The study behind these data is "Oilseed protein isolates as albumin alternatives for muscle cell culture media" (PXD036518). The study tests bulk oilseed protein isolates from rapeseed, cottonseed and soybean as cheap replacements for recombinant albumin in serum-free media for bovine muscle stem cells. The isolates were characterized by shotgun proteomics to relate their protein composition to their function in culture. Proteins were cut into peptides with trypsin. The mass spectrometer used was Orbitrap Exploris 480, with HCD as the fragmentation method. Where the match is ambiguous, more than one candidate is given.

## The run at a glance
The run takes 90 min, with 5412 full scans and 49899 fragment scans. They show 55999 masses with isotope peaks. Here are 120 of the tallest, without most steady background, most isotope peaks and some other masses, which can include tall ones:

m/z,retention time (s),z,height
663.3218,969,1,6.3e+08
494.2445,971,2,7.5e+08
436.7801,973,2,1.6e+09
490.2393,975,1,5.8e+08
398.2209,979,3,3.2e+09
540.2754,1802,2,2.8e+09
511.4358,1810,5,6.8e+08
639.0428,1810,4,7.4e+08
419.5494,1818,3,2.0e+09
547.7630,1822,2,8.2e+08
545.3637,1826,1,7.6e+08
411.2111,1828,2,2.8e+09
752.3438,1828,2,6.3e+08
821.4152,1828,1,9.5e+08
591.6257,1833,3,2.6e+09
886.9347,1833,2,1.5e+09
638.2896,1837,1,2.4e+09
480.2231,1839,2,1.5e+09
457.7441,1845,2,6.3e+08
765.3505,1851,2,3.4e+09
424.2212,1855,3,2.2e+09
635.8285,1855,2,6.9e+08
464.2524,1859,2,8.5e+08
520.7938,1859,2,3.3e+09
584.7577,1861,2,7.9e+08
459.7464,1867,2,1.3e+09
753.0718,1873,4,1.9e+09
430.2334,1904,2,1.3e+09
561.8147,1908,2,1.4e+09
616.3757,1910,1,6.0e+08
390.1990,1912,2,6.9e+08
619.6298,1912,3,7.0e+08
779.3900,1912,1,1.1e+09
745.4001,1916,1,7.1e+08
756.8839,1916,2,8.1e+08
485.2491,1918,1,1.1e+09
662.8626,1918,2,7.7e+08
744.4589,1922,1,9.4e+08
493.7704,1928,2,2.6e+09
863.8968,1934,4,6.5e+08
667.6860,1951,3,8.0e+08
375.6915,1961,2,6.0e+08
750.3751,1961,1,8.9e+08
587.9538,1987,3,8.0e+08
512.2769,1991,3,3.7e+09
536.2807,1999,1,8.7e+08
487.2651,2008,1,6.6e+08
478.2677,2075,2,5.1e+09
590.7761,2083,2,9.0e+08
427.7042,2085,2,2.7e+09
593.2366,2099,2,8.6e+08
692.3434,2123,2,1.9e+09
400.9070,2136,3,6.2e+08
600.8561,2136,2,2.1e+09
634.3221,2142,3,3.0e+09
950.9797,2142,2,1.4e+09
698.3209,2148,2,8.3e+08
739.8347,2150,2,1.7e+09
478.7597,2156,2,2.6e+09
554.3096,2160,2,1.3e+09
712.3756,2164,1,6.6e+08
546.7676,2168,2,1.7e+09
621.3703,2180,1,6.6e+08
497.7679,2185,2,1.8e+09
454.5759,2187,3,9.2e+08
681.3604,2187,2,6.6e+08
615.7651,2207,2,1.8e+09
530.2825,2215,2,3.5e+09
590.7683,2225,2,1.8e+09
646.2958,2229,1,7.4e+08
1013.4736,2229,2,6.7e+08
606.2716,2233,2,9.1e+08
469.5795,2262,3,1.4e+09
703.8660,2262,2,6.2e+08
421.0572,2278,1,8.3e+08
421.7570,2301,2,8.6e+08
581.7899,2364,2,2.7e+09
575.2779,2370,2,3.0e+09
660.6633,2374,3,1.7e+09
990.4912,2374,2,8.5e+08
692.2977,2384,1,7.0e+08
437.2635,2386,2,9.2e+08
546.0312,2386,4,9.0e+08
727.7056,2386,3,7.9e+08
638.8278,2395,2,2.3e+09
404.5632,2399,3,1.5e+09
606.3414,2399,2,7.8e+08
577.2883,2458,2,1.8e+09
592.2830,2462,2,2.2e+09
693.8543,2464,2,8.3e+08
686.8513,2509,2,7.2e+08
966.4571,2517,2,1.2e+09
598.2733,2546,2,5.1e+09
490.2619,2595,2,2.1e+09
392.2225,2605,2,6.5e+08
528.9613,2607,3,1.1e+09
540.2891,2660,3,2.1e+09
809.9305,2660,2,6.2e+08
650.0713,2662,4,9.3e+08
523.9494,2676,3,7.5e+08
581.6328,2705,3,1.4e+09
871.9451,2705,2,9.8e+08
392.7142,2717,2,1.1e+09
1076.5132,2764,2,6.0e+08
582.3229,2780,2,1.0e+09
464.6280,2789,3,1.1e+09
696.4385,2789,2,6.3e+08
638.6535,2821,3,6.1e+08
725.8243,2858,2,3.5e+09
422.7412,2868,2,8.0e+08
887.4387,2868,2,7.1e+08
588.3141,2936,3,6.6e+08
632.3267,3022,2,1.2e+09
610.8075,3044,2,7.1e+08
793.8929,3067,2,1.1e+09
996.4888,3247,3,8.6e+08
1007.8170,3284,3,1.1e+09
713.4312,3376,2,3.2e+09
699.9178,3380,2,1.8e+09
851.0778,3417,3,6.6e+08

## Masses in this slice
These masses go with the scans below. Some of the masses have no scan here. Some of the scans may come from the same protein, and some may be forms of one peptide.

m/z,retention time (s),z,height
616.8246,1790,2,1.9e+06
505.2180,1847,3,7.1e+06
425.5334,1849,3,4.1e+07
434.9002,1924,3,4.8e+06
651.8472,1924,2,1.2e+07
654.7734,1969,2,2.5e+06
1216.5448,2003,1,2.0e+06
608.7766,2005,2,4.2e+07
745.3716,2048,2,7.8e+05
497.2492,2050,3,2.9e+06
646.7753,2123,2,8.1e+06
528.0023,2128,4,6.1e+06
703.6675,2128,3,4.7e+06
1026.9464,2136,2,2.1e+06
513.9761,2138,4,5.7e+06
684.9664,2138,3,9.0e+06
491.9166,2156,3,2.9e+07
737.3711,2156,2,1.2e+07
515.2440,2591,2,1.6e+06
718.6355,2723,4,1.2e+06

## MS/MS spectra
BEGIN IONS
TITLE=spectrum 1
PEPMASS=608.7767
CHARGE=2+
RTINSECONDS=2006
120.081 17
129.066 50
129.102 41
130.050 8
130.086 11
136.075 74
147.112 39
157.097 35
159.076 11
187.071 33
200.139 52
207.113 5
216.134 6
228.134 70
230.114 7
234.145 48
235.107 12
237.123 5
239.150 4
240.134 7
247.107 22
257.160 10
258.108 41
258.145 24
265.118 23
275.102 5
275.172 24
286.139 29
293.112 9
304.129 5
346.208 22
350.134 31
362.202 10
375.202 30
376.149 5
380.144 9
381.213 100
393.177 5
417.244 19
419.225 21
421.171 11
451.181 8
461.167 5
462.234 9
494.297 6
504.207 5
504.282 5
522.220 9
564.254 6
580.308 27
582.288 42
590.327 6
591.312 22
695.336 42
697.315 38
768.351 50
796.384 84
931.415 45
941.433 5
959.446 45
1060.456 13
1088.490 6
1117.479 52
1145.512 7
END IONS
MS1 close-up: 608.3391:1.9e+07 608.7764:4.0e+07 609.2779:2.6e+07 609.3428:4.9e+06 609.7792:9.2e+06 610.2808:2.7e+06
Best candidate: AGEYTDYAAQK [near certain]
Matched peaks:
147.112  y1
275.172  y2
346.208  y3
417.244  y4
580.308  y5
695.336  y6
796.384  y7
959.446  y8
1088.490  y9
1145.512  y10
129.066  b2
258.108  b3
421.171  b4
522.220  b5
129.102  y1-H2O
130.086  y1-NH3
257.160  y2-H2O
258.145  y2-NH3
941.433  y8-H2O
564.254  y10-H2O²⁺
504.207  b5-H2O
230.114  a3
393.177  a4
350.134  int(GEY)
380.144  int(YTD)
451.181  int(GEYT)
136.075  imm. Y

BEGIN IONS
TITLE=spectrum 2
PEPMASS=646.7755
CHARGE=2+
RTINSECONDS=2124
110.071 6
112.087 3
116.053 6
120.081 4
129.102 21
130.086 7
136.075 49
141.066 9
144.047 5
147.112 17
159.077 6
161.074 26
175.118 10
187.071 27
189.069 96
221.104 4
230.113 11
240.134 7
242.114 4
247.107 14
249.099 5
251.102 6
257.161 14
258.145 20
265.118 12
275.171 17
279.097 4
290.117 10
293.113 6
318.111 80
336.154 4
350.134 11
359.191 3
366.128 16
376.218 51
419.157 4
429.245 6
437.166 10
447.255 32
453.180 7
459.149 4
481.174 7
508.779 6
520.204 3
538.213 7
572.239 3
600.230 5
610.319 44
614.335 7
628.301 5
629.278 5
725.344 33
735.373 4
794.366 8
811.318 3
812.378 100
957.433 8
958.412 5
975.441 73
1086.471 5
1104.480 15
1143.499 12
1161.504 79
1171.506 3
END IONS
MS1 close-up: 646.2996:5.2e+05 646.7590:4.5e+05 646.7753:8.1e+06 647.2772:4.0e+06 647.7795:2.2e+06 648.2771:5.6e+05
Best candidate: MGEYSDYATQK [near certain]
Matched peaks:
147.112  y1
275.171  y2
376.218  y3
447.255  y4
610.319  y5
725.344  y6
812.378  y7
975.441  y8
1104.480  y9
1161.504  y10
189.069  b2
318.111  b3
481.174  b4
129.102  y1-H2O
130.086  y1-NH3
257.161  y2-H2O
258.145  y2-NH3
359.191  y3-NH3
429.245  y4-H2O
794.366  y7-H2O
957.433  y8-H2O
958.412  y8-NH3
1086.471  y9-H2O
1143.499  y10-H2O
161.074  a2
290.117  a3
453.180  a4
159.077  int(GE-CO)
187.071  int(GE)
230.113  int(TQ)
251.102  int(YS)
265.118  int(EY-CO)
279.097  int(DY)
293.113  int(EY)
336.154  int(YAT)
350.134  int(GEY)
366.128  int(YSD)
437.166  int(GEYS)
136.075  imm. Y

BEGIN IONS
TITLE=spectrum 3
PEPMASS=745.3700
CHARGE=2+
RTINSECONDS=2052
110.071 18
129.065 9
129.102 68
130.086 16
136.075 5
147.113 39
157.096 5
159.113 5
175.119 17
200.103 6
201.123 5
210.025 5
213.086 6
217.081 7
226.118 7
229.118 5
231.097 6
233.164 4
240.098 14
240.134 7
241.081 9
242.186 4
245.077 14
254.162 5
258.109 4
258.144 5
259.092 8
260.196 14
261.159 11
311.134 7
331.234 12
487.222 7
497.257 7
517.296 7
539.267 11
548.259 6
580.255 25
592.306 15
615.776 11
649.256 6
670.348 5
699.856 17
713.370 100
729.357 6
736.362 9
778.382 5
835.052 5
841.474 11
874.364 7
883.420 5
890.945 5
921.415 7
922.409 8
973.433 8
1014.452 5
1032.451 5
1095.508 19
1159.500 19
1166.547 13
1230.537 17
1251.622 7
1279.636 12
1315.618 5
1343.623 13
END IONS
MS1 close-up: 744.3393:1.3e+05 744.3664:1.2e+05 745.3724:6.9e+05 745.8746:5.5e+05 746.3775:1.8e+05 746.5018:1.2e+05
Best candidate: M(ox)EESRPGAVADALK [very likely]
Matched peaks:
147.113  y1
260.196  y2
331.234  y3
517.296  y5
841.474  y9
649.256  b5
874.364  b8
973.433  b9
487.222  b9²⁺
1159.500  b11
580.255  b11²⁺
1230.537  b12
615.776  b12²⁺
1343.623  b13
129.102  y1-H2O
130.086  y1-NH3
242.186  y2-H2O
213.086  b2-CH4SO
1095.508  b11-CH4SO
1166.547  b12-CH4SO
1315.618  a13
713.370  precursor-CH4SO²⁺
736.362  precursor-H2O²⁺
226.118  int(PGA)
258.109  int(ADA)

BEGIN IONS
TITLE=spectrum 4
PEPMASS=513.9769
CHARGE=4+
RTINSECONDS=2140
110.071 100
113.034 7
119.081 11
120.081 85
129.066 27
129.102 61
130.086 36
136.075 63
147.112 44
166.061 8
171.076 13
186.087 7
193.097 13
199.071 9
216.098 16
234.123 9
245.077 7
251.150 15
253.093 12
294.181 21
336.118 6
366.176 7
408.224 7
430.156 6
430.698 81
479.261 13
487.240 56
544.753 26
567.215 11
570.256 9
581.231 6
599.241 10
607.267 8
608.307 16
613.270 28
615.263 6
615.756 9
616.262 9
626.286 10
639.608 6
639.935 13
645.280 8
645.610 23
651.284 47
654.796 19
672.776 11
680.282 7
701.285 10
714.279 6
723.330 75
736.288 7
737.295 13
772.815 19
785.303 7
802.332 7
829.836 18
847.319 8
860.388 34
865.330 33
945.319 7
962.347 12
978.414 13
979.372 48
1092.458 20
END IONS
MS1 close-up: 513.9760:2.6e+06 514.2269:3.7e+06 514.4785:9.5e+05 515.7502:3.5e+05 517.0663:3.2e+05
Best candidate: TNERDEGYDLHDEANFK [near certain]
Matched peaks:
147.112  y1
294.181  y2
408.224  y3
479.261  y4
608.307  y5
723.330  y6
860.388  y7
430.698  y7²⁺
487.240  y8²⁺
544.753  y9²⁺
626.286  y10²⁺
654.796  y11²⁺
570.256  y14³⁺
613.270  y15³⁺
651.284  y16³⁺
216.098  b2
616.262  b5
802.332  b7
129.102  y1-H2O
130.086  y1-NH3
199.071  b2-NH3
599.241  b5-NH3
785.303  b7-NH3
186.087  int(AN)
245.077  int(DE)
251.150  int(LH)
253.093  int(HD)
336.118  int(GYD)
366.176  int(DLH)
430.156  int(DEAN)
110.071  imm. H
120.081  imm. F
136.075  imm. Y

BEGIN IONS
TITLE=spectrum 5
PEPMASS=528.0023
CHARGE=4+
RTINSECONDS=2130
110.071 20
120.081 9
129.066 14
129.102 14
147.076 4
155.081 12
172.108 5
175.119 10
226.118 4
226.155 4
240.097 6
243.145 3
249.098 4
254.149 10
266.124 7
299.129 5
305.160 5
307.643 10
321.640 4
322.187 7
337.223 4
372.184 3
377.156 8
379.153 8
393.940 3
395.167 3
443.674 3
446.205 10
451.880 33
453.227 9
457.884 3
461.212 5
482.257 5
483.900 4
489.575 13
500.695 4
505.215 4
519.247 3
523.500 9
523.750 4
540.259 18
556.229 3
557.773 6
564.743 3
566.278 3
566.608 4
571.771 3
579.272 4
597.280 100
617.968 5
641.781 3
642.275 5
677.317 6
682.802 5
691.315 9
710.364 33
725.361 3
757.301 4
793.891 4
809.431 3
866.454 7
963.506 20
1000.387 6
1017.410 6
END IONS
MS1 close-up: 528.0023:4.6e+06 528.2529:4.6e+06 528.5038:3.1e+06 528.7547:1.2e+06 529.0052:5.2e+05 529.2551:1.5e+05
Best candidate: EQHQHDENKPGVIGSMFR [near certain]
Matched peaks:
175.119  y1
322.187  y2
453.227  y3
540.259  y4
597.280  y5
710.364  y6
809.431  y7
866.454  y8
963.506  y9
482.257  y9²⁺
725.361  y13²⁺
793.891  y14²⁺
617.968  y16³⁺
395.167  b3
305.160  y2-NH3
579.272  y5-H2O
240.097  b2-H2O
377.156  b3-H2O
505.215  b4-H2O
642.275  b5-H2O
321.640  b5-H2O²⁺
757.301  b6-H2O
379.153  b6-H2O²⁺
443.674  b7-H2O²⁺
1000.387  b8-H2O
500.695  b8-H2O²⁺
564.743  b9-H2O²⁺
641.781  b11-H2O²⁺
691.315  b12-H2O²⁺
523.500  precursor-H2O⁴⁺
523.750  precursor-NH3⁴⁺
155.081  int(PG)
226.155  int(KP)
243.145  int(NK)
254.149  int(PGV)
266.124  int(QH)
110.071  imm. H
120.081  imm. F

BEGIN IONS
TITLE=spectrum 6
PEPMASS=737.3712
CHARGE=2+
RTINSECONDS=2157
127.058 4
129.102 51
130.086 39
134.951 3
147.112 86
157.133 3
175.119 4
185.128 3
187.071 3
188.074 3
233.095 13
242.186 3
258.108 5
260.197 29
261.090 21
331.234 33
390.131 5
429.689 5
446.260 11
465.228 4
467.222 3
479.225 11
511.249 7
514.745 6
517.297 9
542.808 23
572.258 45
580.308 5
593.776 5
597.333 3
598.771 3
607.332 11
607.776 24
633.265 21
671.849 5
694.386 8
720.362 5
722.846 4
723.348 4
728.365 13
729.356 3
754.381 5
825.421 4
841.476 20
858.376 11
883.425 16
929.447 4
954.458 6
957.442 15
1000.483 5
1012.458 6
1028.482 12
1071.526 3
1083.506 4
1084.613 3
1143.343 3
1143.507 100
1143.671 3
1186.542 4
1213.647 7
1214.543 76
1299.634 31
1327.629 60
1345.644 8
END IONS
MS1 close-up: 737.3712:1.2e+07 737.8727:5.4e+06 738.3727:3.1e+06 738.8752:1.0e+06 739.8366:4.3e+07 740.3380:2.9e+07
Relative to scan 3, this peptide measures about 16.00 Da lighter. The peaks in common include that scan's y1, y2, y3, y5 and y9. Shifted by that mass, divided by the ion's charge: that scan's b5 to 633.265, b8 to 858.376, b9 to 957.442, b9²⁺ to 479.225, b11 to 1143.507.
Best candidate: MEESRPGAVADALK [near certain]
Matched peaks:
147.112  y1
260.197  y2
331.234  y3
446.260  y4
517.297  y5
841.476  y9
1084.613  y11
542.808  y11²⁺
1213.647  y12
607.332  y12²⁺
671.849  y13²⁺
261.090  b2
390.131  b3
633.265  b5
858.376  b8
429.689  b8²⁺
957.442  b9
479.225  b9²⁺
1028.482  b10
514.745  b10²⁺
1143.507  b11
572.258  b11²⁺
1214.543  b12
607.776  b12²⁺
1327.629  b13
129.102  y1-H2O
130.086  y1-NH3
242.186  y2-H2O
598.771  b12-H2O²⁺
233.095  a2
929.447  a9
1000.483  a10
1186.542  a12
1299.634  a13
728.365  precursor-H2O²⁺
157.133  int(AL-CO)
185.128  int(AL)
187.071  int(AD)
258.108  int(ADA)
511.249  int(PGAVAD)

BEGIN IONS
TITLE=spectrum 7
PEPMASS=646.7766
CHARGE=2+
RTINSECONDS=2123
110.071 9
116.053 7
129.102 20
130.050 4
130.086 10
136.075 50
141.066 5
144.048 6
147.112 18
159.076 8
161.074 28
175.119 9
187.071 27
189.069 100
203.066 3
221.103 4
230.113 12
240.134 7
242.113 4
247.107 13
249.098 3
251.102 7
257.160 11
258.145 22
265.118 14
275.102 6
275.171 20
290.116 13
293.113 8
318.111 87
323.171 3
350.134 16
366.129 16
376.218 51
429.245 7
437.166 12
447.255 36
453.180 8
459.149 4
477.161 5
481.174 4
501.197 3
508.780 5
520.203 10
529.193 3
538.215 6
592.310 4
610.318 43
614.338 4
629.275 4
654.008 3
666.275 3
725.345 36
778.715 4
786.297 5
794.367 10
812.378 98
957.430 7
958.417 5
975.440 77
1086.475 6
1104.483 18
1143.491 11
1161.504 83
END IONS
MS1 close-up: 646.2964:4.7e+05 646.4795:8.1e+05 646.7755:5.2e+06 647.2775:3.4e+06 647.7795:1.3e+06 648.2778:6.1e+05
Same precursor as scan 2 and at about the same time. Shared peaks include that scan's y3, y4, y5, y6, y7, y8, y9 and y10.
Best candidate: MGEYSDYATQK [near certain]
Matched peaks:
147.112  y1
275.171  y2
376.218  y3
447.255  y4
610.318  y5
725.345  y6
812.378  y7
975.440  y8
1104.483  y9
1161.504  y10
189.069  b2
318.111  b3
481.174  b4
129.102  y1-H2O
130.086  y1-NH3
257.160  y2-H2O
258.145  y2-NH3
429.245  y4-H2O
592.310  y5-H2O
794.367  y7-H2O
957.430  y8-H2O
958.417  y8-NH3
1086.475  y9-H2O
1143.491  y10-H2O
161.074  a2
290.116  a3
453.180  a4
159.076  int(GE-CO)
187.071  int(GE)
203.066  int(SD)
230.113  int(TQ)
251.102  int(YS)
265.118  int(EY-CO)
275.102  int(EY-H2O)
293.113  int(EY)
350.134  int(GEY)
366.129  int(YSD)
437.166  int(GEYS)
529.193  int(YSDY)
136.075  imm. Y

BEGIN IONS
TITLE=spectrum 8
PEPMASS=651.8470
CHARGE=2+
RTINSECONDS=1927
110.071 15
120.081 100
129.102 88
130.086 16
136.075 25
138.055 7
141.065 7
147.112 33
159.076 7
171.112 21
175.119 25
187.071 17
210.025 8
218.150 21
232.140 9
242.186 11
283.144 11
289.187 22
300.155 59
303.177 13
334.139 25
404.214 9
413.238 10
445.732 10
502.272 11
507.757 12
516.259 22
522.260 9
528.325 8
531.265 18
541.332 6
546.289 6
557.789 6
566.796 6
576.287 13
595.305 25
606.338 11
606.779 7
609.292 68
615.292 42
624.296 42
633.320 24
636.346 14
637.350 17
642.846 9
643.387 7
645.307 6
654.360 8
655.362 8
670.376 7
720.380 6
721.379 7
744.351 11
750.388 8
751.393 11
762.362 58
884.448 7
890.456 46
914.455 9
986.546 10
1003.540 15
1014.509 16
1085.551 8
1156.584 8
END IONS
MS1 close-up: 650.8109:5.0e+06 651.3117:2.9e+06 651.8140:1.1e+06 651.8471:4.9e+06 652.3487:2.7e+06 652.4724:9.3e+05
Best candidate: LGELKESAADAAK [near certain]
Matched peaks:
147.112  y1
218.150  y2
289.187  y3
404.214  y4
546.289  y6
633.320  y7
762.362  y8
890.456  y9
445.732  y9²⁺
1003.540  y10
502.272  y10²⁺
566.796  y11²⁺
595.305  y12²⁺
171.112  b2
300.155  b3
413.238  b4
541.332  b5
670.376  b6
1014.509  b10
507.757  b10²⁺
1085.551  b11
1156.584  b12
129.102  y1-H2O
130.086  y1-NH3
744.351  y8-H2O
557.789  y11-H2O²⁺
642.846  precursor-H2O²⁺

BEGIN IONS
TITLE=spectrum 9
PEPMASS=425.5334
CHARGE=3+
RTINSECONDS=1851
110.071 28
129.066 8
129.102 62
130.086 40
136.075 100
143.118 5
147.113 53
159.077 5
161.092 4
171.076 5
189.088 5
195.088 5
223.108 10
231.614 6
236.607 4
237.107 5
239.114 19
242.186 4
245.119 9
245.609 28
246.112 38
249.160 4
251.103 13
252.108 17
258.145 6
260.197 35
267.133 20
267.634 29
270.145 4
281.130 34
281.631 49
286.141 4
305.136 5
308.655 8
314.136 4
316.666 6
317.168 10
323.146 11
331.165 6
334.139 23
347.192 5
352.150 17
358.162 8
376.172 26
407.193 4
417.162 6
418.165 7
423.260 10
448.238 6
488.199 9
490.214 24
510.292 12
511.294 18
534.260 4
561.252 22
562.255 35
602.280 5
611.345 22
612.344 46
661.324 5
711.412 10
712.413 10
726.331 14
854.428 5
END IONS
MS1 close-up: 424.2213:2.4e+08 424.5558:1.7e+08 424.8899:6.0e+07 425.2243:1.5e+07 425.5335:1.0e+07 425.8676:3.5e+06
Best candidate: AGEYKDYTAEK [near certain]
Matched peaks:
147.113  y1
347.192  y3
448.238  y4
726.331  y6
854.428  y7
602.280  y10²⁺
129.066  b2
129.102  y1-H2O
130.086  y1-NH3
258.145  y2-H2O
407.193  int(YKD)
136.075  imm. Y
Looks chimeric with: THHNAVTSYLK/3 at m/z 424.22, with b2 239.114, y2 260.197, b3 376.172, y3 423.260, b4 490.214, y4 510.292, b5 561.252

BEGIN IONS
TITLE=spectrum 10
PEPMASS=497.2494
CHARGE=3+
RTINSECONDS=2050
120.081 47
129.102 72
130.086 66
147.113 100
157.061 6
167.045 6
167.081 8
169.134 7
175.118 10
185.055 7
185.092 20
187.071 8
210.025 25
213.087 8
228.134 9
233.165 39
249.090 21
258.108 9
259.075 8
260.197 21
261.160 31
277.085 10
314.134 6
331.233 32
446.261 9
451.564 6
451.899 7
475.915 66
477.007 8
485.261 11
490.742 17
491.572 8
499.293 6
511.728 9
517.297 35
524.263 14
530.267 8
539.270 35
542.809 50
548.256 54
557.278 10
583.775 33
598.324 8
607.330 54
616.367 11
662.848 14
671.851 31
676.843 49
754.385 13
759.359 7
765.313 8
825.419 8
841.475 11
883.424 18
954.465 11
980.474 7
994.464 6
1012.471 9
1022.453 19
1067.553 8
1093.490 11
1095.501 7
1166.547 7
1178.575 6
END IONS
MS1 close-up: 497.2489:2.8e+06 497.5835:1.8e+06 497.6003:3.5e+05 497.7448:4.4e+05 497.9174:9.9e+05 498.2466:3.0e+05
Same neutral mass as scan 3, in a different charge state and at about the same time. Shared peaks include scan 3's y1, y2, y3, y5 and y9.
Best candidate: M(ox)EESRPGAVADALK [near certain]
Matched peaks:
147.113  y1
260.197  y2
331.233  y3
446.261  y4
517.297  y5
616.367  y6
841.475  y9
499.293  y10²⁺
542.809  y11²⁺
607.330  y12²⁺
671.851  y13²⁺
277.085  b2
129.102  y1-H2O
130.086  y1-NH3
598.324  y12-H2O²⁺
662.848  y13-H2O²⁺
213.087  b2-CH4SO
259.075  b2-H2O
980.474  b10-CH4SO
1095.501  b11-CH4SO
1166.547  b12-CH4SO
249.090  a2
475.915  precursor-CH4SO³⁺
491.572  precursor-NH3³⁺
228.134  int(GAV)
258.108  int(ADA)

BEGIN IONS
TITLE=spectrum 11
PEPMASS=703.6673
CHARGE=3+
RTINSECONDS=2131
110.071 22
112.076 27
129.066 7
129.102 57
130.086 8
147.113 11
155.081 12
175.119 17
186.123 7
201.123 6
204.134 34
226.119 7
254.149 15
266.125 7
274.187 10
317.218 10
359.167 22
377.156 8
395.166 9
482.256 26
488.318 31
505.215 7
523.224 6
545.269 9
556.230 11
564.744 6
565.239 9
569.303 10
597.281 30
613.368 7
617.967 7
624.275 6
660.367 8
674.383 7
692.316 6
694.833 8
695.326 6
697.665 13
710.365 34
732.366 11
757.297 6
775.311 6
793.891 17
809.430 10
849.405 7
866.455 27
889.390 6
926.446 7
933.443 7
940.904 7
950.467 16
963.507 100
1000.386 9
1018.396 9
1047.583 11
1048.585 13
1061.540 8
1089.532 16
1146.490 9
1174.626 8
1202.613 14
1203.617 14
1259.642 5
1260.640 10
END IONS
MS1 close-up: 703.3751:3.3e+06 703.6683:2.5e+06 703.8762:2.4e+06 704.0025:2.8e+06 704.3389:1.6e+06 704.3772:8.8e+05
Same neutral mass as scan 5, at another charge and at about the same time. Recurring here: scan 5's y5, y6, y7, y8, y9, y9²⁺, y14²⁺ and y16³⁺.
Best candidate: EQHQHDENKPGVIGSMFR [near certain]
Matched peaks:
175.119  y1
597.281  y5
710.365  y6
809.430  y7
866.455  y8
963.507  y9
482.256  y9²⁺
793.891  y14²⁺
926.446  y16²⁺
617.967  y16³⁺
395.166  b3
523.224  b4
775.311  b6
1018.396  b8
1146.490  b9
849.405  y15-NH3²⁺
377.156  b3-H2O
505.215  b4-H2O
757.297  b6-H2O
1000.386  b8-H2O
564.744  b9-H2O²⁺
565.239  b9-NH3²⁺
697.665  precursor-H2O³⁺
155.081  int(PG)
254.149  int(PGV)
266.125  int(QH)
110.071  imm. H

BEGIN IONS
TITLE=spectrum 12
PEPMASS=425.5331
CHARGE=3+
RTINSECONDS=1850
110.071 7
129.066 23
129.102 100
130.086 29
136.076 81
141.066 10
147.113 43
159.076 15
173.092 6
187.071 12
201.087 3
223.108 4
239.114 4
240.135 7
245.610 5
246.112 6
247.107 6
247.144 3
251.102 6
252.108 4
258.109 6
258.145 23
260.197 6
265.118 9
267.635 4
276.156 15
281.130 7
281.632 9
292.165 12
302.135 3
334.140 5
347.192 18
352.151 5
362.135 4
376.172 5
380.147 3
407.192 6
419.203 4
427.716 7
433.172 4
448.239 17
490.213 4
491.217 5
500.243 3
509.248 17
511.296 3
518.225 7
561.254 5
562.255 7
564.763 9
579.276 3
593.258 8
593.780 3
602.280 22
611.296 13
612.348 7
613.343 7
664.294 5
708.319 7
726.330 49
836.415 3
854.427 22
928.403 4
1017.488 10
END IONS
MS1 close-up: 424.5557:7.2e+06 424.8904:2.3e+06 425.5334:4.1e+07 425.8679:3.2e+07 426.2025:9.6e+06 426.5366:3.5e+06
Same precursor as scan 9 and at about the same time. The peaks in common include scan 9's b2, y1, y3, y4, y6, y7 and y10²⁺.
Best candidate: AGEYKDYTAEK [near certain]
Matched peaks:
147.113  y1
276.156  y2
347.192  y3
448.239  y4
726.330  y6
854.427  y7
427.716  y7²⁺
1017.488  y8
509.248  y8²⁺
602.280  y10²⁺
129.066  b2
258.109  b3
664.294  b6
928.403  b8
129.102  y1-H2O
130.086  y1-NH3
258.145  y2-H2O
708.319  y6-H2O
836.415  y7-H2O
419.203  y7-NH3²⁺
500.243  y8-H2O²⁺
564.763  y9-H2O²⁺
491.217  b9-H2O²⁺
159.076  int(GE-CO)
173.092  int(TA)
187.071  int(GE)
201.087  int(AE)
247.107  int(YT-H2O)
265.118  int(YT)
292.165  int(YK)
302.135  int(TAE)
362.135  int(DYT-H2O)
380.147  int(DYT)
407.192  int(YKD)
136.076  imm. Y

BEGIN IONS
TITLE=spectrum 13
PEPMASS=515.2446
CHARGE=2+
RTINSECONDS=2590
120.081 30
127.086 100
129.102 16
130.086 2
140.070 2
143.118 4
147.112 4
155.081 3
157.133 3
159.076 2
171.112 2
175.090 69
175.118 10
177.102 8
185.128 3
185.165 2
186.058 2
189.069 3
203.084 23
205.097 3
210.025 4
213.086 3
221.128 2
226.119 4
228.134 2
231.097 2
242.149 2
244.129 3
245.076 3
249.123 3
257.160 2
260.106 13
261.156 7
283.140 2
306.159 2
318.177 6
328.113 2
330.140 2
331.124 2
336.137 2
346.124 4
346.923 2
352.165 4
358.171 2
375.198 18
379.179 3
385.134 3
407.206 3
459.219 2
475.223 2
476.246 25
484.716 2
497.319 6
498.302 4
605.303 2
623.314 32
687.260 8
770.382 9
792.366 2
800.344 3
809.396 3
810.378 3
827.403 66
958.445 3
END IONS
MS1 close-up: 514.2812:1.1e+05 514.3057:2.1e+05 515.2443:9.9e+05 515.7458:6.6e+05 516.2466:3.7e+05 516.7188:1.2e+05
Best candidate: AMGFFTGGNK [near certain]
Matched peaks:
147.112  y1
261.156  y2
318.177  y3
375.198  y4
476.246  y5
623.314  y6
770.382  y7
827.403  y8
958.445  y9
203.084  b2
260.106  b3
129.102  y1-H2O
130.086  y1-NH3
244.129  y2-NH3
358.171  y4-NH3
459.219  y5-NH3
605.303  y6-H2O
809.396  y8-H2O
810.378  y8-NH3
175.090  a2
159.076  int(TG)
177.102  int(GF-CO)
189.069  int(MG)
205.097  int(GF)
221.128  int(FT-CO)
249.123  int(FT)
330.140  int(TGGN)
336.137  int(MGF)
352.165  int(GFF)
120.081  imm. F

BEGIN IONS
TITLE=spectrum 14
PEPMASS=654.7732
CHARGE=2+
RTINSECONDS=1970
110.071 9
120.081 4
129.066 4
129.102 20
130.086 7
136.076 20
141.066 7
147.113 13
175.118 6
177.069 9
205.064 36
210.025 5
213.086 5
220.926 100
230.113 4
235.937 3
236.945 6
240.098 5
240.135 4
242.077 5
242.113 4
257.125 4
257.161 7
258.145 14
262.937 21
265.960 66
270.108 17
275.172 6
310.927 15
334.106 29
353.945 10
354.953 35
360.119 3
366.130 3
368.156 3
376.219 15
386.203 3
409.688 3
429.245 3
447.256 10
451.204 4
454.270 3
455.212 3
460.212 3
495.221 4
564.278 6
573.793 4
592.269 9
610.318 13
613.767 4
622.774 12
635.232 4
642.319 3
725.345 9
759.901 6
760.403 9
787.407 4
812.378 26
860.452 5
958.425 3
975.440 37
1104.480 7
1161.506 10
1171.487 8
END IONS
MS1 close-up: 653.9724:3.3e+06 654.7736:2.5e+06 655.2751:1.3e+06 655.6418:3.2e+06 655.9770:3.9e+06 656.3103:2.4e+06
Against scan 7, this peptide measures about 15.99 Da heavier. Recurring here: that scan's y3, y4, y5, y6, y7, y8, y9 and y10. Shifted by that mass: scan 7's b2 to 205.064, b3 to 334.106.
Best candidate: M(ox)GEYSDYATQK [near certain]
Matched peaks:
147.113  y1
275.172  y2
376.219  y3
447.256  y4
610.318  y5
725.345  y6
812.378  y7
975.440  y8
1104.480  y9
1161.506  y10
205.064  b2
334.106  b3
129.102  y1-H2O
130.086  y1-NH3
257.161  y2-H2O
258.145  y2-NH3
429.245  y4-H2O
141.066  b2-CH4SO
270.108  b3-CH4SO
635.232  b6-CH4SO
177.069  a2
622.774  precursor-CH4SO²⁺
366.130  int(YSD)
136.076  imm. Y

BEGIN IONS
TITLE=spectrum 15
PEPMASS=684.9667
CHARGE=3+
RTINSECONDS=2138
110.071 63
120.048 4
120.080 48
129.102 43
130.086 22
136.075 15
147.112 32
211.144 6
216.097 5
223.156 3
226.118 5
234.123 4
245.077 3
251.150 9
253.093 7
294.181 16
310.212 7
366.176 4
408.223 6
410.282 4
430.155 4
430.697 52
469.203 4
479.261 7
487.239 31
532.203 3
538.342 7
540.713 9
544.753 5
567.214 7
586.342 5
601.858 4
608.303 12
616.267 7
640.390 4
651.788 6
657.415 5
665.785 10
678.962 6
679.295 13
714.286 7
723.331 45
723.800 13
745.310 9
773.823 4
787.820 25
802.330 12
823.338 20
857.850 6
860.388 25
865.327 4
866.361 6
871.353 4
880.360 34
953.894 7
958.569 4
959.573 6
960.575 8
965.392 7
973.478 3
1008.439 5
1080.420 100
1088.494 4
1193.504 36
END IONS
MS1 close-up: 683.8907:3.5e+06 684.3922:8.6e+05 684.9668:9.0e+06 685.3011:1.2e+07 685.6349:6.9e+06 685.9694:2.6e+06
The same neutral mass as scan 4, at another charge and at about the same time. The peaks in common include scan 4's y3, y4, y5, y6, y7, y7²⁺, y8²⁺ and y9²⁺.
Best candidate: TNERDEGYDLHDEANFK [near certain]
Matched peaks:
147.112  y1
294.181  y2
408.223  y3
479.261  y4
608.303  y5
723.331  y6
860.388  y7
430.697  y7²⁺
973.478  y8
487.239  y8²⁺
1088.494  y9
544.753  y9²⁺
216.097  b2
616.267  b5
745.310  b6
802.330  b7
965.392  b8
1080.420  b9
540.713  b9²⁺
1193.504  b10
665.785  b11²⁺
787.820  b13²⁺
823.338  b14²⁺
880.360  b15²⁺
953.894  b16²⁺
129.102  y1-H2O
130.086  y1-NH3
532.203  b9-NH3²⁺
714.286  b12-H2O²⁺
871.353  b15-H2O²⁺
678.962  precursor-H2O³⁺
679.295  precursor-NH3³⁺
223.156  int(LH-CO)
245.077  int(DE)
251.150  int(LH)
253.093  int(HD)
366.176  int(DLH)
430.155  int(DEAN)
110.071  imm. H
120.080  imm. F
136.075  imm. Y

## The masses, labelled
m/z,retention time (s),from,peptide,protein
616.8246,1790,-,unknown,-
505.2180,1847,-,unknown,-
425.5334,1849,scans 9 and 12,AGEYKDYTAEK,pGmPM18
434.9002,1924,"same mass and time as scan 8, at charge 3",LGELKESAADAAK,pGmPM18
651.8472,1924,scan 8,LGELKESAADAAK,pGmPM18
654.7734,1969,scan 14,M(ox)GEYSDYATQK,pGmPM18
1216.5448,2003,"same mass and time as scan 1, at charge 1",AGEYTDYAAQK,pGmPM18
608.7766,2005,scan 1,AGEYTDYAAQK,pGmPM18
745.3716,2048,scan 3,M(ox)EESRPGAVADALK,pGmPM18
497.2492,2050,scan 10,M(ox)EESRPGAVADALK,pGmPM18
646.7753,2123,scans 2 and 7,MGEYSDYATQK,pGmPM18
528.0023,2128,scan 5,EQHQHDENKPGVIGSMFR,pGmPM18
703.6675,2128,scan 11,EQHQHDENKPGVIGSMFR,pGmPM18
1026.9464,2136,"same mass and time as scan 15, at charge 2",TNERDEGYDLHDEANFK,pGmPM18
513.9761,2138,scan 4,TNERDEGYDLHDEANFK,pGmPM18
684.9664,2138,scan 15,TNERDEGYDLHDEANFK,pGmPM18
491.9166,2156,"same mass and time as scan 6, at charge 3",MEESRPGAVADALK,pGmPM18
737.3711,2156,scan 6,MEESRPGAVADALK,pGmPM18
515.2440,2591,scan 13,AMGFFTGGNK,pGmPM18
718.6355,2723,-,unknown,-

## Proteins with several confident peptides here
- Scans 1, 2, 3, 4, 5, 6, 7, 8, 9, 10, 11, 12, 13, 14 and 15: 8 peptides of 35 kDa seed maturation protein (pGmPM18, Q9ZTY1). These scans cover residues 29-45, 76-93, 115-125, 133-143, 166-176, 210-222, 224-233 and 278-291 of its 316 residues.